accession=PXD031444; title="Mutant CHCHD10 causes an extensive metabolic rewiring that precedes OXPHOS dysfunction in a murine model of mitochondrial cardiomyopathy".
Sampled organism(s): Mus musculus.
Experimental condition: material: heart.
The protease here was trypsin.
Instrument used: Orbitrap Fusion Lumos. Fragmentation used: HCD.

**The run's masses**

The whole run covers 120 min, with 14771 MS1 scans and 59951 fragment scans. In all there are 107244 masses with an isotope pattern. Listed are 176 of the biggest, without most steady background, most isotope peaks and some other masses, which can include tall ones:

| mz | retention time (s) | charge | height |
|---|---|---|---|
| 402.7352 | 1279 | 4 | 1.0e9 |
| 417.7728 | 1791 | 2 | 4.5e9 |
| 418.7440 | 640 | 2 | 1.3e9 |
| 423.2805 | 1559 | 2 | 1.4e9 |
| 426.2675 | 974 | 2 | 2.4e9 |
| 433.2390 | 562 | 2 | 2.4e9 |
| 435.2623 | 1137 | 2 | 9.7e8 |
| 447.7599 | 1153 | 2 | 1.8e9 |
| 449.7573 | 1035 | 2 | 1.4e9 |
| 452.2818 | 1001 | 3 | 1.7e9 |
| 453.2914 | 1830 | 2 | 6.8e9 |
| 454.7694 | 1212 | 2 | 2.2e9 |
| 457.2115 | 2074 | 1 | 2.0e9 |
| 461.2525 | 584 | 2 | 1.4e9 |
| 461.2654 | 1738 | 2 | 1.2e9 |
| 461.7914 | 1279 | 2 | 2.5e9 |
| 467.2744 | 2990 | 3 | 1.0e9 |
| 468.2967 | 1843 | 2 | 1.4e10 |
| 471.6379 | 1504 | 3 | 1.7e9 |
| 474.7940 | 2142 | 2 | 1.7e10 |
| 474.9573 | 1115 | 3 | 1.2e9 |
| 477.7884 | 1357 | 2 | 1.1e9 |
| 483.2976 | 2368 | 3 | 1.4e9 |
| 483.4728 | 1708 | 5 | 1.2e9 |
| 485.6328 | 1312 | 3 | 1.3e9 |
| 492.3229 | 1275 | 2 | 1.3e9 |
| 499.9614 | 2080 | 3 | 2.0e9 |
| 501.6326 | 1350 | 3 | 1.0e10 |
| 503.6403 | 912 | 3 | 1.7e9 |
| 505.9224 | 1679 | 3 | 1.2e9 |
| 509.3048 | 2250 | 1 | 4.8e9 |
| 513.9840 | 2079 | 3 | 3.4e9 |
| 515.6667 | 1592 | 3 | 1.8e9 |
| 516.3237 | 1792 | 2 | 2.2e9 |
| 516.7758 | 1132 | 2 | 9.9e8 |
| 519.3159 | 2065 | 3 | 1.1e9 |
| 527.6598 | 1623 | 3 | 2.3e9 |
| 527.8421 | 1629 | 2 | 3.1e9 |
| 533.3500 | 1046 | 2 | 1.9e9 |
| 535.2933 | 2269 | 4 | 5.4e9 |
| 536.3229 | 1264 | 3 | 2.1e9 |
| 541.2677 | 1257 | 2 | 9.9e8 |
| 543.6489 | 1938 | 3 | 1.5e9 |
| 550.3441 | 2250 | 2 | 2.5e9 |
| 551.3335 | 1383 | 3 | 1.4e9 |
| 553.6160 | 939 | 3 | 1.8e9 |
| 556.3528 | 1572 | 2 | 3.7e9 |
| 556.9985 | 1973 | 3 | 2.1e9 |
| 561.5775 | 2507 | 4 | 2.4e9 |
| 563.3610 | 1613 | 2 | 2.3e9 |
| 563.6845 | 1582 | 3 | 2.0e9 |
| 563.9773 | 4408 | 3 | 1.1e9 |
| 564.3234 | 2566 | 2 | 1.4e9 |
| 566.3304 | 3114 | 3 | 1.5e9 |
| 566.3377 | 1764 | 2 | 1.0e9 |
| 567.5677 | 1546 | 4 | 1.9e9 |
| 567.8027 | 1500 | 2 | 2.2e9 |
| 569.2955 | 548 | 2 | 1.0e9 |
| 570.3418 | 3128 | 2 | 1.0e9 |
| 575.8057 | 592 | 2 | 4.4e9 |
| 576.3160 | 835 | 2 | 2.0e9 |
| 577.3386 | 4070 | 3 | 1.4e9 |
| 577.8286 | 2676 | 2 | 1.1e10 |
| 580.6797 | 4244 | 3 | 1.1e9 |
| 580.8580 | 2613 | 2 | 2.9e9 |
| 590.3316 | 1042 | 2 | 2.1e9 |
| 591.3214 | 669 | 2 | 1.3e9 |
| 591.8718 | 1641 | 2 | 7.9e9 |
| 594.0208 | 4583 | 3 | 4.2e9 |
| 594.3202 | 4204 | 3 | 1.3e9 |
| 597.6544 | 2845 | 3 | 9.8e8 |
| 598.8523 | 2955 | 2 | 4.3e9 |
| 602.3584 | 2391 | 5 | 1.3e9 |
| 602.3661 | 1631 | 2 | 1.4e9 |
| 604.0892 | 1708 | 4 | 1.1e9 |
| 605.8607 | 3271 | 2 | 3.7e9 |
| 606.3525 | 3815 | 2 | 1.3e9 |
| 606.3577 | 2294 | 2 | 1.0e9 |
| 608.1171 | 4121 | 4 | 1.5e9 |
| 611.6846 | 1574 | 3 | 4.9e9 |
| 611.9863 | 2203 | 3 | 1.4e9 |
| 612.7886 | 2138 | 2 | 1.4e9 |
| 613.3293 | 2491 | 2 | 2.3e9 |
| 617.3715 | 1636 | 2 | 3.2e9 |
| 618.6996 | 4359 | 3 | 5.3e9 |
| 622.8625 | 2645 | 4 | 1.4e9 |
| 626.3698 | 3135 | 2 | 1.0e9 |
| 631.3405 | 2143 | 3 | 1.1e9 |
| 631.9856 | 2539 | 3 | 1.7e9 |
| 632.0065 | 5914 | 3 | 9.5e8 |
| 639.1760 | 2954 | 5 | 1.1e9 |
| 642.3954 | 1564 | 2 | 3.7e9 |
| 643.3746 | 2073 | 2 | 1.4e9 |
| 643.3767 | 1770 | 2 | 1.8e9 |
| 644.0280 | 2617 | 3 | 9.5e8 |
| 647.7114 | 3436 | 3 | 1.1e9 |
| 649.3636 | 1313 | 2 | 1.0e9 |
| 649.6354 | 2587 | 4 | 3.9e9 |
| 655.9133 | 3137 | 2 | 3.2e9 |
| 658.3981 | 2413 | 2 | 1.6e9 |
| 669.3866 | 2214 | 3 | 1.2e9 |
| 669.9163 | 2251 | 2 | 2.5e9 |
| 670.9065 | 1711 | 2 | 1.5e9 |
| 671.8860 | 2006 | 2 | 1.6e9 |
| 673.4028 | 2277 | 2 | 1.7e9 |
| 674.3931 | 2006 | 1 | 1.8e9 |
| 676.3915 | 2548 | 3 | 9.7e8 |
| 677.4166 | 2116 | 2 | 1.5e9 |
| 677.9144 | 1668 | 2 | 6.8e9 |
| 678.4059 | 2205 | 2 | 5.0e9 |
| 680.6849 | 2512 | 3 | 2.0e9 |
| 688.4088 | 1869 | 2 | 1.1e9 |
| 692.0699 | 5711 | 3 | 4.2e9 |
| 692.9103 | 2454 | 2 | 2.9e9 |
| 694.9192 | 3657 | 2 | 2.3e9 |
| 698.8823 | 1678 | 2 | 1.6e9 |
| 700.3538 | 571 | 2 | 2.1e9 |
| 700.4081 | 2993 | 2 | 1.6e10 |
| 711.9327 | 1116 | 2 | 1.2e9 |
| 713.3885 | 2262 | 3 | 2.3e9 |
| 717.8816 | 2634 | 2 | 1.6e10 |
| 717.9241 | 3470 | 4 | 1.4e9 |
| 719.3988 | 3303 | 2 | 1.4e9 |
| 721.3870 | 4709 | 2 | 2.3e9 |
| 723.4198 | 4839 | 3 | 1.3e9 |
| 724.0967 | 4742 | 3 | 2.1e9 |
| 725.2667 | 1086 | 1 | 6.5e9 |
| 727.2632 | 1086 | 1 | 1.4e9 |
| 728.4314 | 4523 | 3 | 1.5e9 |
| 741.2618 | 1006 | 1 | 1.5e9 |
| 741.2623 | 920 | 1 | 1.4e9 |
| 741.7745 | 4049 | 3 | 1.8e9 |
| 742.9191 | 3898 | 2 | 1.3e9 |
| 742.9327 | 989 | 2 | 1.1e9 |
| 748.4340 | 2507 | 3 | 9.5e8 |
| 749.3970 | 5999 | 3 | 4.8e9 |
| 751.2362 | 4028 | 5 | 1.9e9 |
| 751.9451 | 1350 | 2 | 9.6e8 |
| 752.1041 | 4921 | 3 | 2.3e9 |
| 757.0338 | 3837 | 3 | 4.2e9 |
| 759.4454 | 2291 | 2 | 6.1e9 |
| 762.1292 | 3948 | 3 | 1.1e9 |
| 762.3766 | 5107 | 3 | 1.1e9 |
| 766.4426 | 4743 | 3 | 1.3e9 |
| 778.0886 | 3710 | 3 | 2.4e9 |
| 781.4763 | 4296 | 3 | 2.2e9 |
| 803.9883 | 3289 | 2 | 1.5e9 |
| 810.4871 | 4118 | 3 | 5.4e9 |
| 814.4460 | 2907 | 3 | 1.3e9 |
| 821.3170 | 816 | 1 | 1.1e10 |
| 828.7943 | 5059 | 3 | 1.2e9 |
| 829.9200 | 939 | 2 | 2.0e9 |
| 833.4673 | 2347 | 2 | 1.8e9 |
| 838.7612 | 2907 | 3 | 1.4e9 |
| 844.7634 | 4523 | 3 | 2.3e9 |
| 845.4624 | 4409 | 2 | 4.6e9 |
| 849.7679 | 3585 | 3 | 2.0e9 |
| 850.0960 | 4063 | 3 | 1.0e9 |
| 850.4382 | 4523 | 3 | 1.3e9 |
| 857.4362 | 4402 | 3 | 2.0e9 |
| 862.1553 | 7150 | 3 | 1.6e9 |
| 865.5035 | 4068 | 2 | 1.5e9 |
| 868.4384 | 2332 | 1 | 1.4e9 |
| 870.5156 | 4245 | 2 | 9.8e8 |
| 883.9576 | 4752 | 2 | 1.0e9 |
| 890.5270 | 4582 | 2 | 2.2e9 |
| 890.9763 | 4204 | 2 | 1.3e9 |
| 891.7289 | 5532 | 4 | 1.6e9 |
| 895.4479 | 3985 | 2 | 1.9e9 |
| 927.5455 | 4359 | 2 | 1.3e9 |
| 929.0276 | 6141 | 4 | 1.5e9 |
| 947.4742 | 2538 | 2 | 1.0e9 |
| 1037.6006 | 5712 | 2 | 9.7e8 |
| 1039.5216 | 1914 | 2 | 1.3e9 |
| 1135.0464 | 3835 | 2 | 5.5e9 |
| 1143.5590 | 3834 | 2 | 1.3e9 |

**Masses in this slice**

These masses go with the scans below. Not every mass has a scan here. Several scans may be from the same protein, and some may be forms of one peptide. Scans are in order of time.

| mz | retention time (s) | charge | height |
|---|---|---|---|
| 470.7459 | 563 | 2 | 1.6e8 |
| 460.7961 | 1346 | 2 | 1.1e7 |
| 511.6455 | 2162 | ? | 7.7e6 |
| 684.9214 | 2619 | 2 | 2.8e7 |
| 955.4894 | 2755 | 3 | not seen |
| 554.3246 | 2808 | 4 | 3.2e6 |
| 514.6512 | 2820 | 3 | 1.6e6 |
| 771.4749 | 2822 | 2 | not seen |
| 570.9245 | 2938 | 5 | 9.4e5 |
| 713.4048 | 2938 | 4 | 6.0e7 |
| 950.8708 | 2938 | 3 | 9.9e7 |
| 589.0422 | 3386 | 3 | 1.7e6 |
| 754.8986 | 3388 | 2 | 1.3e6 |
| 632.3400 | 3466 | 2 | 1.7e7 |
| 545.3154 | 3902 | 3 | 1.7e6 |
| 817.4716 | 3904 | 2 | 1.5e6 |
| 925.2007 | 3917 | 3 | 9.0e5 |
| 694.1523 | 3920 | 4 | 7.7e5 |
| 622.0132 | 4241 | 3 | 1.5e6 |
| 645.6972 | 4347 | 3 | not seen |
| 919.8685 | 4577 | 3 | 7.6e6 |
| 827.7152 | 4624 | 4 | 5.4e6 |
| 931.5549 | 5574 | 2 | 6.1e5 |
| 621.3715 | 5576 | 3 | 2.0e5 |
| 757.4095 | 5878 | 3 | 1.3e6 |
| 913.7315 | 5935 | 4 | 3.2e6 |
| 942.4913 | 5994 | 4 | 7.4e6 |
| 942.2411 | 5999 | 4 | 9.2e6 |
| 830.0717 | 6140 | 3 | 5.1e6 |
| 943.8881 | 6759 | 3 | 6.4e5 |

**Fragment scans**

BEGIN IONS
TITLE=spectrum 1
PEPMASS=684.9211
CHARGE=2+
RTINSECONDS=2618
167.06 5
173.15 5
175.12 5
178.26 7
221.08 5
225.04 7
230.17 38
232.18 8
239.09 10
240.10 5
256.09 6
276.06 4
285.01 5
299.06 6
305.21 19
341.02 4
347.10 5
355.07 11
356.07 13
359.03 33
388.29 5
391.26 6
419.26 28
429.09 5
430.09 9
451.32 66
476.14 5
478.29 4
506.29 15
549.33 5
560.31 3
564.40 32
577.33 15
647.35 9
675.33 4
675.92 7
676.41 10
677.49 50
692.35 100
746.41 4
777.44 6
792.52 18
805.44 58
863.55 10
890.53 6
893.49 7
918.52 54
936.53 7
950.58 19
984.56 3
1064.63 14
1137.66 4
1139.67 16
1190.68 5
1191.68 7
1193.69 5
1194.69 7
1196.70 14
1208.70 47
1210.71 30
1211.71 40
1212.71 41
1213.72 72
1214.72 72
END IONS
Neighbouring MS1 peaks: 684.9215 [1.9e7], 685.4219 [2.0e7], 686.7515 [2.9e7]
Best candidate: [TMTpro]-NSEGLLK[TMTpro]
Confidence in the match: very likely, 90%
Peaks accounted for:
305.21	intact tag
391.26	a1
419.26	b1
451.32	y1
478.29	a2
506.29	b2
564.40	y2
675.33	b4-NH3
675.92	parent-H2O++
676.41	parent-NH3++
677.49	y3
692.35	b4
777.44	a5
805.44	b5
863.55	y5
890.53	a6
918.52	b6
950.58	y6

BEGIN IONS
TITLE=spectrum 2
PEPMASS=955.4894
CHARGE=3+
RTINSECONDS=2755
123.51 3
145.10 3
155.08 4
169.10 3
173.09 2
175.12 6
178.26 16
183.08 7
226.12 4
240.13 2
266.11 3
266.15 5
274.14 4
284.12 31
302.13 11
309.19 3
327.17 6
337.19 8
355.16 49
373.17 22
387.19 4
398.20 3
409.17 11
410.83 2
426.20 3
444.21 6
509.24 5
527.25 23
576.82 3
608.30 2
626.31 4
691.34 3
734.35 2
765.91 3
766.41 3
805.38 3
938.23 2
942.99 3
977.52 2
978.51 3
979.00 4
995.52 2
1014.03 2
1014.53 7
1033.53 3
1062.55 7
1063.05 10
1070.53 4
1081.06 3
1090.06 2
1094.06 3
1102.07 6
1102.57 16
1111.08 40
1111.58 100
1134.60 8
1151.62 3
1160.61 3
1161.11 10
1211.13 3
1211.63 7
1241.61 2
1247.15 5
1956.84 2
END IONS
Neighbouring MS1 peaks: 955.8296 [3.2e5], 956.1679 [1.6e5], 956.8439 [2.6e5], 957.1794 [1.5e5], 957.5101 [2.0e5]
Best candidate: [Acetyl]-SATAATVPPAAPAGEGGPPAPPPNLTSNRR
Confidence in the match: very likely, 90%
Peaks accounted for:
155.08	GP internal
169.10	PA internal
173.09	a2
175.12	y1
183.08	b2-H2O
226.12	PAG internal
240.13	PAA internal
266.15	PPA internal
274.14	a3
284.12	b3-H2O
302.13	b3
337.19	PPAA internal
355.16	b4-H2O
373.17	b4
426.20	b5-H2O
444.21	b5
527.25	b6-H2O
626.31	b7-H2O
765.91	y15++
766.41	y15++ iso1
942.99	y19++
978.51	y20++
979.00	y20++ iso1
1014.03	y21++
1062.55	y22++
1063.05	y22++ iso1
1102.07	y23-H2O++
1102.57	y23-NH3++
1111.08	y23++
1111.58	y23++ iso1
1134.60	y10-NH3
1151.62	y10
1160.61	y24++
1211.13	y25++
1211.63	y25++ iso1

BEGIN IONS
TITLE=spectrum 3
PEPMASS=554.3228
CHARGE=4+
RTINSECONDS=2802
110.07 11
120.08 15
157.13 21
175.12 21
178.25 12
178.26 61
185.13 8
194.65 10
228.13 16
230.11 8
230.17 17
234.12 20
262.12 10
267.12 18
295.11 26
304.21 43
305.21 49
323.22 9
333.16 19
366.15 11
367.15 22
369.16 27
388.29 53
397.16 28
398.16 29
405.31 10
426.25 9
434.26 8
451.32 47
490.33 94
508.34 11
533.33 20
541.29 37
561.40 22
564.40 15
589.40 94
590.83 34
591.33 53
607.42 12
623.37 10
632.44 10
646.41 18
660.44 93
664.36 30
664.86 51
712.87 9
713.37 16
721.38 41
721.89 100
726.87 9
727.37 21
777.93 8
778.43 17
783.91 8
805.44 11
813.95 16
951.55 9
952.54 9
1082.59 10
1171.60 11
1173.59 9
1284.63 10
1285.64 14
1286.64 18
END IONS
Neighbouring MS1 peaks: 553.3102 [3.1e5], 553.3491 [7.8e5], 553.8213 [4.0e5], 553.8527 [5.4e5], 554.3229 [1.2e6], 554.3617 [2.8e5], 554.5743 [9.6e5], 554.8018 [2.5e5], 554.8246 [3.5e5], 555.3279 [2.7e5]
Best candidate: K[TMTpro]GVAINFVTEEDK[TMTpro]R
Confidence in the match: near certain, 98%
Peaks accounted for:
120.08	imm(F)
175.12	y1
228.13	GVA internal
304.21	y2++
305.21	intact tag
405.31	a1
426.25	y4++
490.33	b2
541.29	y6++
561.40	a3
589.40	b3
590.83	y7++
607.42	y2
632.44	a4
660.44	b4
664.36	y8++
712.87	y9-NH3++
713.37	y9-NH3++ iso1
721.38	y9++
777.93	y10++

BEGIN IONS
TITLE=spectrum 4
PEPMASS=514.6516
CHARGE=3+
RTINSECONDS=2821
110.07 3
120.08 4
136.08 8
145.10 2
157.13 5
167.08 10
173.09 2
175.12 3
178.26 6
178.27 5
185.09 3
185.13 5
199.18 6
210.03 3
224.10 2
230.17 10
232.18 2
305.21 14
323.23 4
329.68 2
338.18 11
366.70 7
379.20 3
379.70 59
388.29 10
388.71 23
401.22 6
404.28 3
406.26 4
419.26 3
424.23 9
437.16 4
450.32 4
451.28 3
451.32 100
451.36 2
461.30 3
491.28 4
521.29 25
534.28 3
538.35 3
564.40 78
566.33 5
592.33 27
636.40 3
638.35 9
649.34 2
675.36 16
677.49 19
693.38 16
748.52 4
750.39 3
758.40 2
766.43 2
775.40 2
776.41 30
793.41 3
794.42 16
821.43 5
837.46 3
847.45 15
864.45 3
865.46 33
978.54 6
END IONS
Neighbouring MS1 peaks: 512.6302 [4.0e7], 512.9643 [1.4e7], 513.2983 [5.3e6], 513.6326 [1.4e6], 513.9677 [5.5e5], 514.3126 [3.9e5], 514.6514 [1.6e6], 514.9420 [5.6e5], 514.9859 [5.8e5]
Best candidate: [TMTpro]-TDATTAIIK[TMTpro]
Confidence in the match: near certain, 99%
Peaks accounted for:
145.10	AT-CO internal
157.13	AI-CO internal
173.09	AT internal
185.13	AI internal
305.21	intact tag
406.26	b1
451.32	y1
521.29	b2
564.40	y2
592.33	b3
675.36	b4-H2O
677.49	y3
693.38	b4
748.52	y4
766.43	a5
776.41	b5-H2O
794.42	b5
837.46	a6
847.45	b6-H2O
865.46	b6
978.54	b7

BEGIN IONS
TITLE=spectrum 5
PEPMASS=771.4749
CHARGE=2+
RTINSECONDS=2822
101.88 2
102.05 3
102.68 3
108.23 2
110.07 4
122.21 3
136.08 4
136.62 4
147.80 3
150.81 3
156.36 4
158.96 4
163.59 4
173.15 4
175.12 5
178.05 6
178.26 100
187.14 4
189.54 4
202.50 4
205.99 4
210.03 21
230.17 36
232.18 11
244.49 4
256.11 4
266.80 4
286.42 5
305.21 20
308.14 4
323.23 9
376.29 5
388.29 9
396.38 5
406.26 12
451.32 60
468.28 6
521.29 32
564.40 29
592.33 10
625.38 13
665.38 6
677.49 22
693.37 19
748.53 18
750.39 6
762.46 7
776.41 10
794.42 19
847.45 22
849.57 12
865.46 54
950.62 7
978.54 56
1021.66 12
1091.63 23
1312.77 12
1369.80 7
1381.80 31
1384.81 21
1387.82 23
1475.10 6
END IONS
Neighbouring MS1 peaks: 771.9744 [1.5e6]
Same neutral mass as scan 4, at another charge and at about the same time. Recurring here: scan 4's b4, b5, b6, b7, y1, y2, y3 and y4.
Best candidate: [TMTpro]-TDATTAIIK[TMTpro]
Confidence in the match: near certain, 99%
Peaks accounted for:
305.21	intact tag
406.26	b1
451.32	y1
521.29	b2
564.40	y2
592.33	b3
677.49	y3
693.37	b4
748.53	y4
762.46	parent-H2O++
776.41	b5-H2O
794.42	b5
847.45	b6-H2O
849.57	y5
865.46	b6
950.62	y6
978.54	b7
1021.66	y7
1091.63	b8

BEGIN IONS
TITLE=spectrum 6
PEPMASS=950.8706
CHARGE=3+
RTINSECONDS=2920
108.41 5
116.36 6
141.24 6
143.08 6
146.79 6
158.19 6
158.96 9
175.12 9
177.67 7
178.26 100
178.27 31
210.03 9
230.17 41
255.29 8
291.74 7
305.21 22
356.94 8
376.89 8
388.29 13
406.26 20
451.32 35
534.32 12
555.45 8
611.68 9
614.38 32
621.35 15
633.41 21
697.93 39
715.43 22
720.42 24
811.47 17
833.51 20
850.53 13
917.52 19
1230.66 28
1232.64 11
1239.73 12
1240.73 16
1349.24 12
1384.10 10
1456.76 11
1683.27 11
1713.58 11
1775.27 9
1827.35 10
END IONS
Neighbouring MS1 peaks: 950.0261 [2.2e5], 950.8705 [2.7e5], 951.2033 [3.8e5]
Best candidate: [TMTpro]-TQSVLK[TMTpro]EPEPTDTTTYK[TMTpro]
Confidence in the match: near certain, 99%
Peaks accounted for:
305.21	intact tag
406.26	b1
451.32	y1
534.32	b2
614.38	y2
621.35	b3
633.41	b6++
697.93	b7++
715.43	y3
720.42	b4
833.51	b5
917.52	y5
1230.66	y8
1456.76	y10

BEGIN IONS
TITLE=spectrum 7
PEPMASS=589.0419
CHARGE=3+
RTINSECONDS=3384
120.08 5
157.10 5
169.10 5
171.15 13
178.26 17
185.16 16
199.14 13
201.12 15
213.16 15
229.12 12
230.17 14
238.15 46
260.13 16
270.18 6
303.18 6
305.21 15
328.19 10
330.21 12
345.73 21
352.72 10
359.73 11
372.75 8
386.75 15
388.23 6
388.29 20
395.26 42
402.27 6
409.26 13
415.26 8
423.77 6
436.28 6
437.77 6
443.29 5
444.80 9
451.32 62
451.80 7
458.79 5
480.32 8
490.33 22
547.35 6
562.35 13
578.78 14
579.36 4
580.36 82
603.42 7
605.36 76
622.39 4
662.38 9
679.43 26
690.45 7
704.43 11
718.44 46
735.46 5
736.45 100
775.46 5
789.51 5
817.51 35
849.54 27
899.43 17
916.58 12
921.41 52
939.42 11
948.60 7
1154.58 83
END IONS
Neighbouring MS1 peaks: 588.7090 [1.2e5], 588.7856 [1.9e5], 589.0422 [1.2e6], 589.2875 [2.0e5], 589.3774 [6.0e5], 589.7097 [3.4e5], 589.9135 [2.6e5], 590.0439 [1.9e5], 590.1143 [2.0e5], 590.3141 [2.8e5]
Best candidate: GK[TMTpro]DIVVLGVEK[TMTpro]
Confidence in the match: near certain, 99%
Peaks accounted for:
157.10	GV internal
171.15	VV-CO internal
185.16	IV-CO internal
199.14	VV internal
201.12	DI-CO internal
213.16	IV internal
229.12	DI internal
270.18	VLG internal
303.18	b3++
305.21	intact tag
328.19	DIV internal
359.73	b4++
409.26	b5++
451.32	y1
458.79	b6++
490.33	b2
562.35	y2-H2O
580.36	y2
605.36	b3
679.43	y3
690.45	a4
718.44	b4
736.45	y4
789.51	a5
817.51	b5
849.54	y5
916.58	b6
948.60	y6

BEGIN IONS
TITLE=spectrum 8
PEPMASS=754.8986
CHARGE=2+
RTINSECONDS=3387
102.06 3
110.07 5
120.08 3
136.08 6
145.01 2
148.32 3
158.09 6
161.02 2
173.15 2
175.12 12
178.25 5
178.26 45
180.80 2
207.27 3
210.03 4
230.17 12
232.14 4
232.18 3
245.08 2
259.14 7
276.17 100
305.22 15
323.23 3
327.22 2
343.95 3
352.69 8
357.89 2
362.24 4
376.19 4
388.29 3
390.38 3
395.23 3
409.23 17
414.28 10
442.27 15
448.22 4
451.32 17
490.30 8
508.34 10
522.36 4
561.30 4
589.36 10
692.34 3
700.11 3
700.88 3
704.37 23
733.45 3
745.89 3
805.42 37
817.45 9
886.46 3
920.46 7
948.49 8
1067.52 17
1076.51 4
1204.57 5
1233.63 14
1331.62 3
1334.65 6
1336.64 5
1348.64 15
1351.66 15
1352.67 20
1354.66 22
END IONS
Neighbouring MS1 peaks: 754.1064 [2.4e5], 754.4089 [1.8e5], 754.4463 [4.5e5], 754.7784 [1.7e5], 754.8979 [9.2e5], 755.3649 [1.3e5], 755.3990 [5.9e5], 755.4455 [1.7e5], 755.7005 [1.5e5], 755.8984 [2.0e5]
Best candidate: [TMTpro]-HFDLMIGDTR
Confidence in the match: near certain, 99%
Peaks accounted for:
110.07	imm(H)
120.08	imm(F)
158.09	y1-NH3
175.12	y1
259.14	y2-NH3
276.17	y2
305.22	intact tag
376.19	FDL internal
414.28	a1
442.27	b1
448.22	y4
561.30	y5
692.34	y6
704.37	b3
745.89	parent-H2O++
805.42	y7
817.45	b4
948.49	b5
1067.52	y9
1233.63	b8

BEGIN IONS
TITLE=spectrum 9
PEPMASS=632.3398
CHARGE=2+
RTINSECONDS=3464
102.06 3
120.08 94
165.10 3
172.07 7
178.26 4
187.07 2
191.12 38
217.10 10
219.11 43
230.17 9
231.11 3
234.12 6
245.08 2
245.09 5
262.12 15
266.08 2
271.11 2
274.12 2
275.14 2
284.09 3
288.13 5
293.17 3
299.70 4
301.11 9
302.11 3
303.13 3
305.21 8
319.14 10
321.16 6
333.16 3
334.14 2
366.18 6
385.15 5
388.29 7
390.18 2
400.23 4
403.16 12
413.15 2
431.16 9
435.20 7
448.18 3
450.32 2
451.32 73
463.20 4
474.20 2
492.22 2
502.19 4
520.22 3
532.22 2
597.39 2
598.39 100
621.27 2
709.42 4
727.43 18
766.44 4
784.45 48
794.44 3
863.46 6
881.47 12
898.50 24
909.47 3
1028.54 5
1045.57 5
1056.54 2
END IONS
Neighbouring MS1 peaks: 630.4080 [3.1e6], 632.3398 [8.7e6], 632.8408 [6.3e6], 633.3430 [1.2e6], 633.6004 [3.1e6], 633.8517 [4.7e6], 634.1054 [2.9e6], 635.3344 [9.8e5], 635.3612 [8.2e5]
Best candidate: FAFNGEFK[TMTpro]
Confidence in the match: near certain, 99%
Peaks accounted for:
102.06	imm(E)
120.08	imm(F)
172.07	NG internal
187.07	GE internal
191.12	a2
219.11	b2
234.12	FN-CO internal
262.12	FN internal
301.11	NGE internal
305.21	intact tag
319.14	FNG internal
333.16	AFN internal
334.14	GEF internal
366.18	b3
390.18	AFNG internal
448.18	FNGE internal
451.32	y1
463.20	b4-NH3
520.22	b5-NH3
598.39	y2
709.42	y3-H2O
727.43	y3
766.44	y4-H2O
784.45	y4
881.47	y5-NH3
898.50	y5
1028.54	y6-NH3
1045.57	y6

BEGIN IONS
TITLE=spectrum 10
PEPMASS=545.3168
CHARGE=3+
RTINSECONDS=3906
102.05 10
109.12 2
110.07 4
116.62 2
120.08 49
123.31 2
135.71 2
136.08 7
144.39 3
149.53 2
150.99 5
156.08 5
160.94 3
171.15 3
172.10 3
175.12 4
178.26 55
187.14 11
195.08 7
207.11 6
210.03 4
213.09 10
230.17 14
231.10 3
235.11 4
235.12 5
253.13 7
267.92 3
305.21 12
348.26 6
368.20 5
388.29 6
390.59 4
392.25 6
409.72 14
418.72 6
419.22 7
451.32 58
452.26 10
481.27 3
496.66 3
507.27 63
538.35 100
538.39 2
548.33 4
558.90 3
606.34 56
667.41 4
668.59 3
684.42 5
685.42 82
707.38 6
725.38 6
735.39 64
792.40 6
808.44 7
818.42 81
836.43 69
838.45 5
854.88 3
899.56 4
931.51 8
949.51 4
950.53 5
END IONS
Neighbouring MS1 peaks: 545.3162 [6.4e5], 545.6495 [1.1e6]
Best candidate: [TMTpro]-SDVETIFSK[TMTpro]
Confidence in the match: near certain, 99%
Peaks accounted for:
102.05	imm(E)
120.08	imm(F)
207.11	FS-CO internal
213.09	ET-H2O internal
231.10	ET internal
235.11	FS internal
305.21	intact tag
392.25	b1
451.32	y1
507.27	b2
538.35	y2
606.34	b3
667.41	y3-H2O
685.42	y3
735.39	b4
808.44	a5
818.42	b5-H2O
836.43	b5
899.56	y5
931.51	b6-H2O
949.51	b6
950.53	b6 iso1

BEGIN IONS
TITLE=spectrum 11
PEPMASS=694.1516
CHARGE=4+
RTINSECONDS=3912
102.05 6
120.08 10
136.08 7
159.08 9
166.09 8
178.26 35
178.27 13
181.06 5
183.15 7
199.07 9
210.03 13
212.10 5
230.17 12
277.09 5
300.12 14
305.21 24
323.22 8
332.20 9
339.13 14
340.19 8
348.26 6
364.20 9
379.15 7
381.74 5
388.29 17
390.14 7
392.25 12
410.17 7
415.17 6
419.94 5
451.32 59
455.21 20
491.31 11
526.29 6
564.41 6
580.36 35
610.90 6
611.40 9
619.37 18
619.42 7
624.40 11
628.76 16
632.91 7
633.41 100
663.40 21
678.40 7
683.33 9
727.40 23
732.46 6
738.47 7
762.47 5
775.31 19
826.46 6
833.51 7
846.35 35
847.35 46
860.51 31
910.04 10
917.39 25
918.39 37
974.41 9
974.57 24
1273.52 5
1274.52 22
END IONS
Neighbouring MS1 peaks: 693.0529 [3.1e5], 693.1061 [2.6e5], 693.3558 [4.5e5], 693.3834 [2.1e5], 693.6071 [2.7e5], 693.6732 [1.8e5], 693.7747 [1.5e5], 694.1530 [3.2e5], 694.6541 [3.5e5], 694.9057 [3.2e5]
Best candidate: [TMTpro]-SVQITK[TMTpro]PLEDVEVM[Oxidation]EK[TMTpro]
Confidence in the match: near certain, 99%
Peaks accounted for:
102.05	imm(E)
305.21	intact tag
332.20	y3-CH4SO++
340.19	PLE internal
364.20	y3++
392.25	b1
451.32	y1
455.21	PLED internal
491.31	b2
580.36	y2
624.40	b6-H2O++
633.41	b6++
663.40	y3-CH4SO
683.33	PLEDVE internal
727.40	y3
732.46	b4
738.47	b8++
762.47	y4-CH4SO
826.46	y4
833.51	b5
860.51	b10++
910.04	b11++
974.57	b12++

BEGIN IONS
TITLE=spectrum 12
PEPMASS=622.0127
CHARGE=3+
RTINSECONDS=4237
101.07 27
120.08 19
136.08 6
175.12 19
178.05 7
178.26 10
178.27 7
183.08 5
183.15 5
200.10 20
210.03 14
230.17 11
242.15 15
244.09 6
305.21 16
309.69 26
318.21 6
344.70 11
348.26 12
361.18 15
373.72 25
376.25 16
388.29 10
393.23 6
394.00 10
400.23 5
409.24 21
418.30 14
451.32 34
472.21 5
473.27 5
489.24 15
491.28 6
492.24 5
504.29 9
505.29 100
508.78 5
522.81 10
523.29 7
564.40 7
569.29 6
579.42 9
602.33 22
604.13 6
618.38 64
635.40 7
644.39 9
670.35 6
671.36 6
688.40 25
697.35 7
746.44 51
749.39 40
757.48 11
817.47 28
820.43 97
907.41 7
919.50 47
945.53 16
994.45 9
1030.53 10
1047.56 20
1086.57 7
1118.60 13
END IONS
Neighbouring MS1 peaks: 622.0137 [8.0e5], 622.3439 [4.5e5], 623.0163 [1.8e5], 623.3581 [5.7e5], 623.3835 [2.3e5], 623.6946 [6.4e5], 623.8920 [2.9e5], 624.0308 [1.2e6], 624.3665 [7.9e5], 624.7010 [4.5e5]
Best candidate: [TMTpro]-AELQAQVAFLQGER
Confidence in the match: near certain, 99%
Peaks accounted for:
101.07	imm(Q)
120.08	imm(F)
175.12	y1
200.10	QA internal
242.15	LQ internal
305.21	intact tag
348.26	a1
361.18	y3
376.25	b1
472.21	y4-NH3
489.24	y4
505.29	b2
602.33	y5
618.38	b3
746.44	b4
749.39	y6
817.47	b5
820.43	y7
919.50	y8
945.53	b6
1030.53	y9-NH3
1047.56	y9
1118.60	y10
Probable second peptide in the scan: [TMTpro]-IPELLSGGSVDSETR/3 at m/z 622.01, with y4 492.24, b3 644.39, b4 757.48, y9 907.41, y10 994.45

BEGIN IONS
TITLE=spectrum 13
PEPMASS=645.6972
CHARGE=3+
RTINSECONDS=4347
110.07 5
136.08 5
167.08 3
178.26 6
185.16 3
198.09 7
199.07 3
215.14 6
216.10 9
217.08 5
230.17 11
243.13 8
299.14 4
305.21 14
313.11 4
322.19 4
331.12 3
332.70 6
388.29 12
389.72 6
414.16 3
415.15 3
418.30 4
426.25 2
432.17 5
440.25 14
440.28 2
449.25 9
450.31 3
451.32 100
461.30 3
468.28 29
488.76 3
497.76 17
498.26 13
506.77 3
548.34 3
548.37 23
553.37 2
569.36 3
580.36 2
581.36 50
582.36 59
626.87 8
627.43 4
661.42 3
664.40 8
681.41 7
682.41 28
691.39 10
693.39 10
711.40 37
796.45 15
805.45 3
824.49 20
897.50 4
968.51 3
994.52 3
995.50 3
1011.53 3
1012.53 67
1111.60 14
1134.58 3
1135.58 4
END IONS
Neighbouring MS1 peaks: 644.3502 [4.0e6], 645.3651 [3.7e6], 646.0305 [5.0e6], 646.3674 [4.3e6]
Best candidate: [TMTpro]-YITNTDVLEMK[TMTpro]
Confidence in the match: near certain, 99%
Peaks accounted for:
136.08	imm(Y)
198.09	TN-H2O internal
199.07	TD-H2O internal
215.14	IT internal
216.10	TN internal
217.08	TD internal
243.13	LE internal
305.21	intact tag
313.11	NTD-H2O internal
331.12	NTD internal
432.17	TNTD internal
440.28	a1
451.32	y1
468.28	b1
553.37	a2
581.36	b2
582.36	y2
664.40	b3-H2O
682.41	b3
693.39	y3-H2O
711.40	y3
796.45	b4
824.49	y4
897.50	b5
994.52	b6-H2O
995.50	b6-NH3
1012.53	b6
1111.60	b7

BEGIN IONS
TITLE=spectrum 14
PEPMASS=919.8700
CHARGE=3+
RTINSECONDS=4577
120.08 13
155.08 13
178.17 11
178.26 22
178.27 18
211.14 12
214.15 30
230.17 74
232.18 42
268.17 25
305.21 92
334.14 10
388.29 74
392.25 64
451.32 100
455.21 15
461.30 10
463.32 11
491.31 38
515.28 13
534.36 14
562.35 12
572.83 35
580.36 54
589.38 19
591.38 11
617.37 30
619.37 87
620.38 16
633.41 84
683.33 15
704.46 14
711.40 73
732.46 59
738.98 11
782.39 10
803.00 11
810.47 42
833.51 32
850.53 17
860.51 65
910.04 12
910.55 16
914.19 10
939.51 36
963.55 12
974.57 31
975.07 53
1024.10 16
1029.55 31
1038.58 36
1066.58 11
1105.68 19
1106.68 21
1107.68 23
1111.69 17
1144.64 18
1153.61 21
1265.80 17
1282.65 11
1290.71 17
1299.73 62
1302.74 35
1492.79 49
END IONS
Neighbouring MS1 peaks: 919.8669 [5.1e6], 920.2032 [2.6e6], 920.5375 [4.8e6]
Relative to scan 11, the neutral mass is about 15.99 Da lighter. Shared peaks include that scan's b4, b5, b6++, b10++, b11++, b12++, y1 and y2. Shifted by that mass: scan 11's y3 to 711.40, y4 to 810.47.
Best candidate: [TMTpro]-SVQITK[TMTpro]PLEDVEVMEK[TMTpro]
Confidence in the match: near certain, 99%
Peaks accounted for:
211.14	PL internal
305.21	intact tag
392.25	b1
451.32	y1
455.21	PLED internal
463.32	a2
491.31	b2
534.36	TK[TMTpro] internal
562.35	y2-H2O
580.36	y2
591.38	a3
619.37	b3
633.41	b6++
683.33	PLEDVE internal
704.46	a4
711.40	y3
732.46	b4
803.00	b9++
810.47	y4
833.51	b5
860.51	b10++
910.04	b11++
910.55	b11++ iso1
914.19	parent-NH3+++
939.51	y5
974.57	b12++
975.07	b12++ iso1
1024.10	b13++
1038.58	y6
1153.61	y7
1265.80	b6
1282.65	y8
1492.79	y10

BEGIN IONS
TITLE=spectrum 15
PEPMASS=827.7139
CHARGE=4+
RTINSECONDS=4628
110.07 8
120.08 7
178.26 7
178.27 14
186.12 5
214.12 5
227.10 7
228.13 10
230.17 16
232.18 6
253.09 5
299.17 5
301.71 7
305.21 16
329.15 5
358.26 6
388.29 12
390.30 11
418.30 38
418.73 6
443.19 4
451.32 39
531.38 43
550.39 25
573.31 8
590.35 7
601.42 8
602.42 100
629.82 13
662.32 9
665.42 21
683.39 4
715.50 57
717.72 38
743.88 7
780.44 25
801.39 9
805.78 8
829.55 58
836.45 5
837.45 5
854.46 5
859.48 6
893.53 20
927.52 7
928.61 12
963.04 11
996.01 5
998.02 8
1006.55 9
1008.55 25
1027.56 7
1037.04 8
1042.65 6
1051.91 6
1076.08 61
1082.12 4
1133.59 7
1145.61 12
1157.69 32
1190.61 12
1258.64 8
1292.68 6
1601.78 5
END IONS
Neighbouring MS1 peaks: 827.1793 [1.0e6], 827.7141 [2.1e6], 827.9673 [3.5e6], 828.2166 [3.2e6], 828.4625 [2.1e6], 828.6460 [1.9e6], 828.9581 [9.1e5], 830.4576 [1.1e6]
Best candidate: [TMTpro]-IIAINVNDPEAEK[TMTpro]FHDIDDVK[TMTpro]
Confidence in the match: near certain, 99%
Peaks accounted for:
110.07	imm(H)
120.08	imm(F)
186.12	NV-CO internal
214.12	NV internal
227.10	PE internal
228.13	IN internal
253.09	HD internal
299.17	AIN internal
305.21	intact tag
329.15	VND internal
390.30	a1
418.30	b1
443.19	NVND internal
451.32	y1
531.38	b2
550.39	y2
573.31	y7++
602.42	b3
665.42	y3
715.50	b4
717.72	y13+++
780.44	y4
805.78	b16+++
829.55	b5
859.48	PEAEK[TMTpro] internal
893.53	y5
927.52	y10++
928.61	b6
963.04	y11++
1006.55	PEAEK[TMTpro]F internal
1008.55	y6
1027.56	y12++
1042.65	b7
1076.08	y13++
1082.12	b14++
1133.59	y14++
1145.61	y7
1157.69	b8
1190.61	y15++
1292.68	y8

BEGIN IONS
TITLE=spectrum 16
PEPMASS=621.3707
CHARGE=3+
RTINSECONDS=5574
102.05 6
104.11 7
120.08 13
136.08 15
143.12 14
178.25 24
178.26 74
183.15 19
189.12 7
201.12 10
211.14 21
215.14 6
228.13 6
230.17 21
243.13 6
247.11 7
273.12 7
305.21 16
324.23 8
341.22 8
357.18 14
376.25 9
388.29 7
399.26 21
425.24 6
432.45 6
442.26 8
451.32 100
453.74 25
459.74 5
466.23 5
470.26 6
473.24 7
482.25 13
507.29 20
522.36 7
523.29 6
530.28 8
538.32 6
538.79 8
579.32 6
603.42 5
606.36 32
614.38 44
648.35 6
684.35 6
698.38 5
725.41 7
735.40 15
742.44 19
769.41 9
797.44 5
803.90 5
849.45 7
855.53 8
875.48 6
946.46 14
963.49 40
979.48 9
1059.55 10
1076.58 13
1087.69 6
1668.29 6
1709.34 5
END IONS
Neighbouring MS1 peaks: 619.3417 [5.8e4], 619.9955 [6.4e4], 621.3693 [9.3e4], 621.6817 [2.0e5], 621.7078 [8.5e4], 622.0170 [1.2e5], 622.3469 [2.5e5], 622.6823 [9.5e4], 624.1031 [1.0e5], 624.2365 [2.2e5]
Best candidate: LENLIDVPLIQYK[TMTpro]
Confidence in the match: near certain, 99%
Peaks accounted for:
102.05	imm(E)
136.08	imm(Y)
215.14	a2
243.13	b2
305.21	intact tag
324.23	PLI internal
341.22	NLI internal
357.18	b3
425.24	IDVP internal
442.26	a4
451.32	y1
470.26	b4
614.38	y2
698.38	b6
725.41	y3-NH3
742.44	y3
797.44	b7
855.53	y4

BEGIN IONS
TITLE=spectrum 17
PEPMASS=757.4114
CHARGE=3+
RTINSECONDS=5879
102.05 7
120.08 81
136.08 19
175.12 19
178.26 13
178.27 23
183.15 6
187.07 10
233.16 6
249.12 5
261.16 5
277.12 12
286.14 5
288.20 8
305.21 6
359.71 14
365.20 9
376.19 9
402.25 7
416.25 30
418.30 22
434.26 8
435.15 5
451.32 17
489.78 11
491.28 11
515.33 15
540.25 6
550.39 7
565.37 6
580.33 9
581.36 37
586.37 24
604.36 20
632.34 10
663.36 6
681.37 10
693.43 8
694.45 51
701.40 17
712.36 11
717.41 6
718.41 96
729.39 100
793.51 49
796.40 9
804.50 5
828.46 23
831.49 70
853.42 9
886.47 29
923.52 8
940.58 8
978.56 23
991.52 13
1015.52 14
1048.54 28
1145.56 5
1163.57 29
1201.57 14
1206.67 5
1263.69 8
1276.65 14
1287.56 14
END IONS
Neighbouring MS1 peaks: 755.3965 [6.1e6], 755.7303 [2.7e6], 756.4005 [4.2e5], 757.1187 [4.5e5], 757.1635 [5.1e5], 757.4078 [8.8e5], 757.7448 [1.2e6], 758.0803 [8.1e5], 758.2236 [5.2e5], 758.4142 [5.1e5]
Best candidate: [TMTpro]-LYIVFEGEEGQDAGGLLR
Confidence in the match: very likely, 90%
Peaks accounted for:
102.05	imm(E)
120.08	imm(F)
136.08	imm(Y)
175.12	y1
288.20	y2
305.21	intact tag
376.19	VFE internal
418.30	b1
515.33	y5
581.36	b2
586.37	y6
694.45	b3
701.40	y7
793.51	b4
886.47	y9
940.58	b5
1015.52	y10
1201.57	y12

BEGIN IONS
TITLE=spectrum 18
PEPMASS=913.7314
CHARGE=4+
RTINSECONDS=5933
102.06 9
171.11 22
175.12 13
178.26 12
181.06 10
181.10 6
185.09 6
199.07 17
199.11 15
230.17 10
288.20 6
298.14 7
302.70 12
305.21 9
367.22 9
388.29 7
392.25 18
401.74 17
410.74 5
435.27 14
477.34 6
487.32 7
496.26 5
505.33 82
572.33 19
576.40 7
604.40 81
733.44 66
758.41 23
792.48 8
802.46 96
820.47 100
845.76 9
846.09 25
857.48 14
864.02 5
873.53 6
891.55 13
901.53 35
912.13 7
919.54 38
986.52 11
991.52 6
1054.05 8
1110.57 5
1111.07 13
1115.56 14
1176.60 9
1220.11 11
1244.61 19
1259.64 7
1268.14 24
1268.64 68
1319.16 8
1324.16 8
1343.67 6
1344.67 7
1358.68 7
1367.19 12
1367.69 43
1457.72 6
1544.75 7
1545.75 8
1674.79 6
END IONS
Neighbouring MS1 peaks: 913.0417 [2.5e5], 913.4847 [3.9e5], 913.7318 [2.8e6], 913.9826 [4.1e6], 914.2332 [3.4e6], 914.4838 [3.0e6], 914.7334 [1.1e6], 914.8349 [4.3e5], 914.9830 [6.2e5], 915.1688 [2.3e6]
Best candidate: [TMTpro]-SLVESVPTPSMNK[TMTpro]ESNVEEEVWHFLR
Confidence in the match: near certain, 99%
Peaks accounted for:
102.06	imm(E)
171.11	PT-CO internal
175.12	y1
181.10	PT-H2O internal
185.09	PS internal
199.11	PT internal
288.20	y2
305.21	intact tag
392.25	b1
435.27	y3
477.34	a2
487.32	b2-H2O
505.33	b2
572.33	y4
576.40	a3
604.40	b3
733.44	b4
758.41	y5
792.48	a5
802.46	b5-H2O
820.47	b5
845.76	y18+++
846.09	y18+++ iso1
857.48	y6
891.55	a6
901.53	b6-H2O
919.54	b6
986.52	y7
991.52	PSMNK[TMTpro]E internal
1110.57	y15++
1111.07	y15++ iso1
1115.56	y8
1244.61	y9
1268.14	y18++
1268.64	y18++ iso1
1343.67	y10
1344.67	y10 iso1
1358.68	y20-NH3++
1367.19	y20++
1457.72	y11
1544.75	y12
1545.75	y12 iso1

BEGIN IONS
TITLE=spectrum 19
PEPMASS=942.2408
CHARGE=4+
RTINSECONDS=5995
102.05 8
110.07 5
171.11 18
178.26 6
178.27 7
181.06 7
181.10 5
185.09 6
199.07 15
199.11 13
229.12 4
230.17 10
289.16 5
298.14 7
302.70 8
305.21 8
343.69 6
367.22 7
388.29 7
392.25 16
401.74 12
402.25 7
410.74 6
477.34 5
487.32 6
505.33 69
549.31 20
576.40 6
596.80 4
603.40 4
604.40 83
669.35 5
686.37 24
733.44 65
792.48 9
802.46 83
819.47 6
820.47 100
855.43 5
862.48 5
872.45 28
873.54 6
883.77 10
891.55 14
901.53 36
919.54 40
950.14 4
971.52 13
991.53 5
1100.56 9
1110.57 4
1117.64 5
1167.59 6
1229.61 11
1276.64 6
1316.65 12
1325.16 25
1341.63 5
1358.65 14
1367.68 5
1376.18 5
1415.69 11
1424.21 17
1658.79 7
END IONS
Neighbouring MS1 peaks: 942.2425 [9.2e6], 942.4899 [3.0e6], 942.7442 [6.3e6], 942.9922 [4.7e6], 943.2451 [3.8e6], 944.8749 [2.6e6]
Compared with scan 18, the neutral mass is about 114.04 Da heavier. The peaks in common include scan 18's b1, b2, b3, b4, b5 and b6. Moved by the same mass: that scan's y1 to 289.16 (y2 here), y2 to 402.25 (y3 here), y3 to 549.31 (y4 here), y4 to 686.37 (y5 here), y5 to 872.45 (y6 here).
Best candidate: [TMTpro]-SLVESVPTPSMNK[TMTpro]ESNVEEEVWHFLRN
Confidence in the match: near certain, 99%
Peaks accounted for:
102.05	imm(E)
110.07	imm(H)
171.11	PT-CO internal
181.10	PT-H2O internal
185.09	PS internal
199.11	PT internal
229.12	VE internal
289.16	y2
305.21	intact tag
343.69	y5++
392.25	b1
402.25	y3
477.34	a2
487.32	b2-H2O
505.33	b2
549.31	y4
576.40	a3
604.40	b3
669.35	y5-NH3
686.37	y5
733.44	b4
792.48	a5
802.46	b5-H2O
820.47	b5
855.43	y6-NH3
862.48	PSMNK[TMTpro] internal
872.45	y6
883.77	y19+++
891.55	a6
901.53	b6-H2O
919.54	b6
971.52	y7
991.53	PSMNK[TMTpro]E internal
1100.56	y8
1110.57	y15++
1117.64	b8
1167.59	y16++
1229.61	y9
1276.64	y18++
1316.65	y19-NH3++
1325.16	y19++
1341.63	y10-NH3
1358.65	y10
1415.69	y21-NH3++
1424.21	y21++
1658.79	y13

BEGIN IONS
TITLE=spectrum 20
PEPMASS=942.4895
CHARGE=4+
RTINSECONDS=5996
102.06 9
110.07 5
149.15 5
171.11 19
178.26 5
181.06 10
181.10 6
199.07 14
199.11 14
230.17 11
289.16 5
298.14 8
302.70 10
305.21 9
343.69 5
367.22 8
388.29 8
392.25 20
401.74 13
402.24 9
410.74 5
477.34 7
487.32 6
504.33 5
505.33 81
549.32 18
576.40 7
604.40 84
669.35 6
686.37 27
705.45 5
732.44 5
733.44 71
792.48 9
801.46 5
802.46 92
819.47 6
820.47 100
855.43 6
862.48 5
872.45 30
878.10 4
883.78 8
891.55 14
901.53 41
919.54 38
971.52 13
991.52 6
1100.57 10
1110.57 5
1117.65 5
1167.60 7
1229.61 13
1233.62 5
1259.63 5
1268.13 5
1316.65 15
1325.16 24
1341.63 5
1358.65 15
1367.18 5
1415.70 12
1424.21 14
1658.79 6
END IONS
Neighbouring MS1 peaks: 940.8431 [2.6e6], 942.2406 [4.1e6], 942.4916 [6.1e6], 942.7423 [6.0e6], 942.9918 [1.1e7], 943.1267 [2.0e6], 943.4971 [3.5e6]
Best candidate: [TMTpro]-SLVESVPTPSMNK[TMTpro]ESNVEEEVWHFLRN at M+1
Confidence in the match: near certain, 98%
Peaks accounted for:
102.06	imm(E)
110.07	imm(H)
171.11	PT-CO internal
181.10	PT-H2O internal
199.11	PT internal
289.16	y2
305.21	intact tag
343.69	y5++
392.25	b1
402.24	y3
477.34	a2
487.32	b2-H2O
505.33	b2
549.32	y4
576.40	a3
604.40	b3
669.35	y5-NH3
686.37	y5
705.45	a4
733.44	b4
792.48	a5
802.46	b5-H2O
820.47	b5
855.43	y6-NH3
862.48	PSMNK[TMTpro] internal
872.45	y6
883.78	y19+++
891.55	a6
901.53	b6-H2O
919.54	b6
971.52	y7
991.52	PSMNK[TMTpro]E internal
1100.57	y8
1110.57	y15++
1117.65	b8
1167.60	y16++
1229.61	y9
1268.13	y18-NH3++
1316.65	y19-NH3++
1325.16	y19++
1341.63	y10-NH3
1358.65	y10
1367.18	y20-NH3++
1415.70	y21-NH3++
1424.21	y21++
1658.79	y13

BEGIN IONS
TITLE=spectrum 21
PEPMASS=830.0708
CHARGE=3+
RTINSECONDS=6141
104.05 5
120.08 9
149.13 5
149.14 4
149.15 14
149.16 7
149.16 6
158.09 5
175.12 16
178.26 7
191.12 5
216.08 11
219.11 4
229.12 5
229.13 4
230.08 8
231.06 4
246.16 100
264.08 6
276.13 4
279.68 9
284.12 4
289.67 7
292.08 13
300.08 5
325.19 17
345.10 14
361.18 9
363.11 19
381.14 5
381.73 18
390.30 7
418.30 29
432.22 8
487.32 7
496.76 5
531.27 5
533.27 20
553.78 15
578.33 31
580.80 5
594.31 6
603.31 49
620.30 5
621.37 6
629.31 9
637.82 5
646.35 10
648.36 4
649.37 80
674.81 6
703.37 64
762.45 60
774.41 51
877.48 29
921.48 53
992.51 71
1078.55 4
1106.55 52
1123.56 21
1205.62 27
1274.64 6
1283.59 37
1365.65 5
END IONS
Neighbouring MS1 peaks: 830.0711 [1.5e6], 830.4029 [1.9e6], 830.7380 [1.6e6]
Best candidate: [TMTpro]-IC[Carbamidomethyl]ALDDNVC[Carbamidomethyl]MAFAGLTADAR
Confidence in the match: near certain, 99%
Peaks accounted for:
104.05	imm(M)
120.08	imm(F)
158.09	y1-NH3
175.12	y1
191.12	AF-CO internal
219.11	AF internal
229.12	LD internal
229.13	y2-NH3
230.08	DN internal
231.06	DD internal
246.16	y2
264.08	C[Carbamidomethyl]M-CO internal
276.13	FAG internal
292.08	C[Carbamidomethyl]M internal
345.10	DDN internal
361.18	y3
363.11	C[Carbamidomethyl]MA internal
390.30	a1
418.30	b1
432.22	y4
496.76	y10++
533.27	y5
578.33	b2
621.37	a3
646.35	y6
649.37	b3
703.37	y7
762.45	b4
774.41	y8
877.48	b5
921.48	y9
992.51	b6
1078.55	a7
1106.55	b7
1123.56	y11
1205.62	b8
1283.59	y12
1365.65	b9

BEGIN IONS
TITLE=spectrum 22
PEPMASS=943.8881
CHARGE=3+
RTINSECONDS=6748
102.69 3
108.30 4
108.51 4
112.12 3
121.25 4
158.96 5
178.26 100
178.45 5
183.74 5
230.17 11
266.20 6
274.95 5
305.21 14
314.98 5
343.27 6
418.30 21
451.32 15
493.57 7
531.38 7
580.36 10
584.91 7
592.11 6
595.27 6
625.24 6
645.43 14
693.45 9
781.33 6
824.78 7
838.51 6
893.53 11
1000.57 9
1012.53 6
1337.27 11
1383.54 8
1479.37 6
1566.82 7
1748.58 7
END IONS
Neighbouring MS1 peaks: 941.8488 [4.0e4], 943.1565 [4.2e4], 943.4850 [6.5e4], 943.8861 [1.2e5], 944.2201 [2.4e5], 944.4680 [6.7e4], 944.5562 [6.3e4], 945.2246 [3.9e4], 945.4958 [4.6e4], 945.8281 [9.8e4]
Best candidate: [TMTpro]-ILNPEEIEK[TMTpro]YVAEIEK[TMTpro]
Confidence in the match: near certain, 99%
Peaks accounted for:
305.21	intact tag
418.30	b1
451.32	y1
531.38	b2
580.36	y2
645.43	b3
693.45	y3
838.51	IEK[TMTpro]Y internal
893.53	y5
1000.57	b6

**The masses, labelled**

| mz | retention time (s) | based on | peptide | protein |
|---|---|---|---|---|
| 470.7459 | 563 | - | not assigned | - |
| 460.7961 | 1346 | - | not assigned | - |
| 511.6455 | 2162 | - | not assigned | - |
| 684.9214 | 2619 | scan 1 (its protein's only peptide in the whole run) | [TMTpro]-NSEGLLK[TMTpro] | Atg14 (rests on one peptide) |
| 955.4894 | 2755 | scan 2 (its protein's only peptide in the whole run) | [Acetyl]-SATAATVPPAAPAGEGGPPAPPPNLTSNRR | Vamp2 (rests on one peptide) |
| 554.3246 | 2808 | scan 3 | K[TMTpro]GVAINFVTEEDK[TMTpro]R | Eif4a2 |
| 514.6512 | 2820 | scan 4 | [TMTpro]-TDATTAIIK[TMTpro] | Huwe1 |
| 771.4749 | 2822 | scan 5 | [TMTpro]-TDATTAIIK[TMTpro] | Huwe1 |
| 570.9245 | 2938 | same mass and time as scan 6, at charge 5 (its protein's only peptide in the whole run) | [TMTpro]-TQSVLK[TMTpro]EPEPTDTTTYK[TMTpro] | Ndufv3 (rests on one peptide) |
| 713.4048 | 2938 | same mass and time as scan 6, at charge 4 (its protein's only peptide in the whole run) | [TMTpro]-TQSVLK[TMTpro]EPEPTDTTTYK[TMTpro] | Ndufv3 (rests on one peptide) |
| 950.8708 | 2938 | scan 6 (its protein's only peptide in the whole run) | [TMTpro]-TQSVLK[TMTpro]EPEPTDTTTYK[TMTpro] | Ndufv3 (rests on one peptide) |
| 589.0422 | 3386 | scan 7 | GK[TMTpro]DIVVLGVEK[TMTpro] | Psma7 |
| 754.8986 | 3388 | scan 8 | [TMTpro]-HFDLMIGDTR | Tefm |
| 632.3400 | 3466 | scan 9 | FAFNGEFK[TMTpro] | Ppa2 |
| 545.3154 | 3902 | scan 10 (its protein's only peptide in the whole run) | [TMTpro]-SDVETIFSK[TMTpro] | Raly (rests on one peptide) |
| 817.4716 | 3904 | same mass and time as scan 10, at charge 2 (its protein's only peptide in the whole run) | [TMTpro]-SDVETIFSK[TMTpro] | Raly (rests on one peptide) |
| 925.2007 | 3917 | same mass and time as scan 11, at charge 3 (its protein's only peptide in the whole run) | [TMTpro]-SVQITK[TMTpro]PLEDVEVM[Oxidation]EK[TMTpro] | Obscn (rests on one peptide) |
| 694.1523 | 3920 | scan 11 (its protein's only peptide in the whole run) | [TMTpro]-SVQITK[TMTpro]PLEDVEVM[Oxidation]EK[TMTpro] | Obscn (rests on one peptide) |
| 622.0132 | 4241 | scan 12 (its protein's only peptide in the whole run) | [TMTpro]-AELQAQVAFLQGER | Strn4 (rests on one peptide) |
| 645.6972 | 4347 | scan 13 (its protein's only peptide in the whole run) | [TMTpro]-YITNTDVLEMK[TMTpro] | Tmed5 (rests on one peptide) |
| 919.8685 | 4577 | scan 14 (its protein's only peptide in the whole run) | [TMTpro]-SVQITK[TMTpro]PLEDVEVMEK[TMTpro] | Obscn (rests on one peptide) |
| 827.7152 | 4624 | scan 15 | [TMTpro]-IIAINVNDPEAEK[TMTpro]FHDIDDVK[TMTpro] | Ppa2 |
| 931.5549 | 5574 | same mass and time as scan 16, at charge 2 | LENLIDVPLIQYK[TMTpro] | Tefm |
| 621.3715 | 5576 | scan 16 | LENLIDVPLIQYK[TMTpro] | Tefm |
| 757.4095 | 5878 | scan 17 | [TMTpro]-LYIVFEGEEGQDAGGLLR | Huwe1 |
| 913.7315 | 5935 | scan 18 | [TMTpro]-SLVESVPTPSMNK[TMTpro]ESNVEEEVWHFLR | Ppa2 |
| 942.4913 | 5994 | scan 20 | [TMTpro]-SLVESVPTPSMNK[TMTpro]ESNVEEEVWHFLRN at M+1 | Ppa2 |
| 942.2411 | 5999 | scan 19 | [TMTpro]-SLVESVPTPSMNK[TMTpro]ESNVEEEVWHFLRN | Ppa2 |
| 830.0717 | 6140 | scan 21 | [TMTpro]-IC[Carbamidomethyl]ALDDNVC[Carbamidomethyl]MAFAGLTADAR | Psma7 |
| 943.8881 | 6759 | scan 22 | [TMTpro]-ILNPEEIEK[TMTpro]YVAEIEK[TMTpro] | Psma7 |

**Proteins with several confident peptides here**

- Scans 4, 5 and 17: 2 peptides of E3 ubiquitin-protein ligase HUWE1 (Huwe1, Q7TMY8). These scans cover residues 675-683 and 4049-4066 of its 4377 residues.
- Scans 7, 21 and 22: 3 peptides of Proteasome subunit alpha type-7 (Psma7, Q9Z2U0). These scans cover residues 37-47, 62-81 and 219-234 of its 248 residues.
- Scans 8 and 16: 2 peptides of Transcription elongation factor, mitochondrial (Tefm, Q5SSK3). These scans cover residues 115-127 and 286-295 of its 364 residues.
- Scans 9, 15, 18, 19 and 20: 4 peptides of Inorganic pyrophosphatase 2, mitochondrial (Ppa2, Q91VM9). These scans cover residues 199-219, 247-254 and 304-330 of its 330 residues.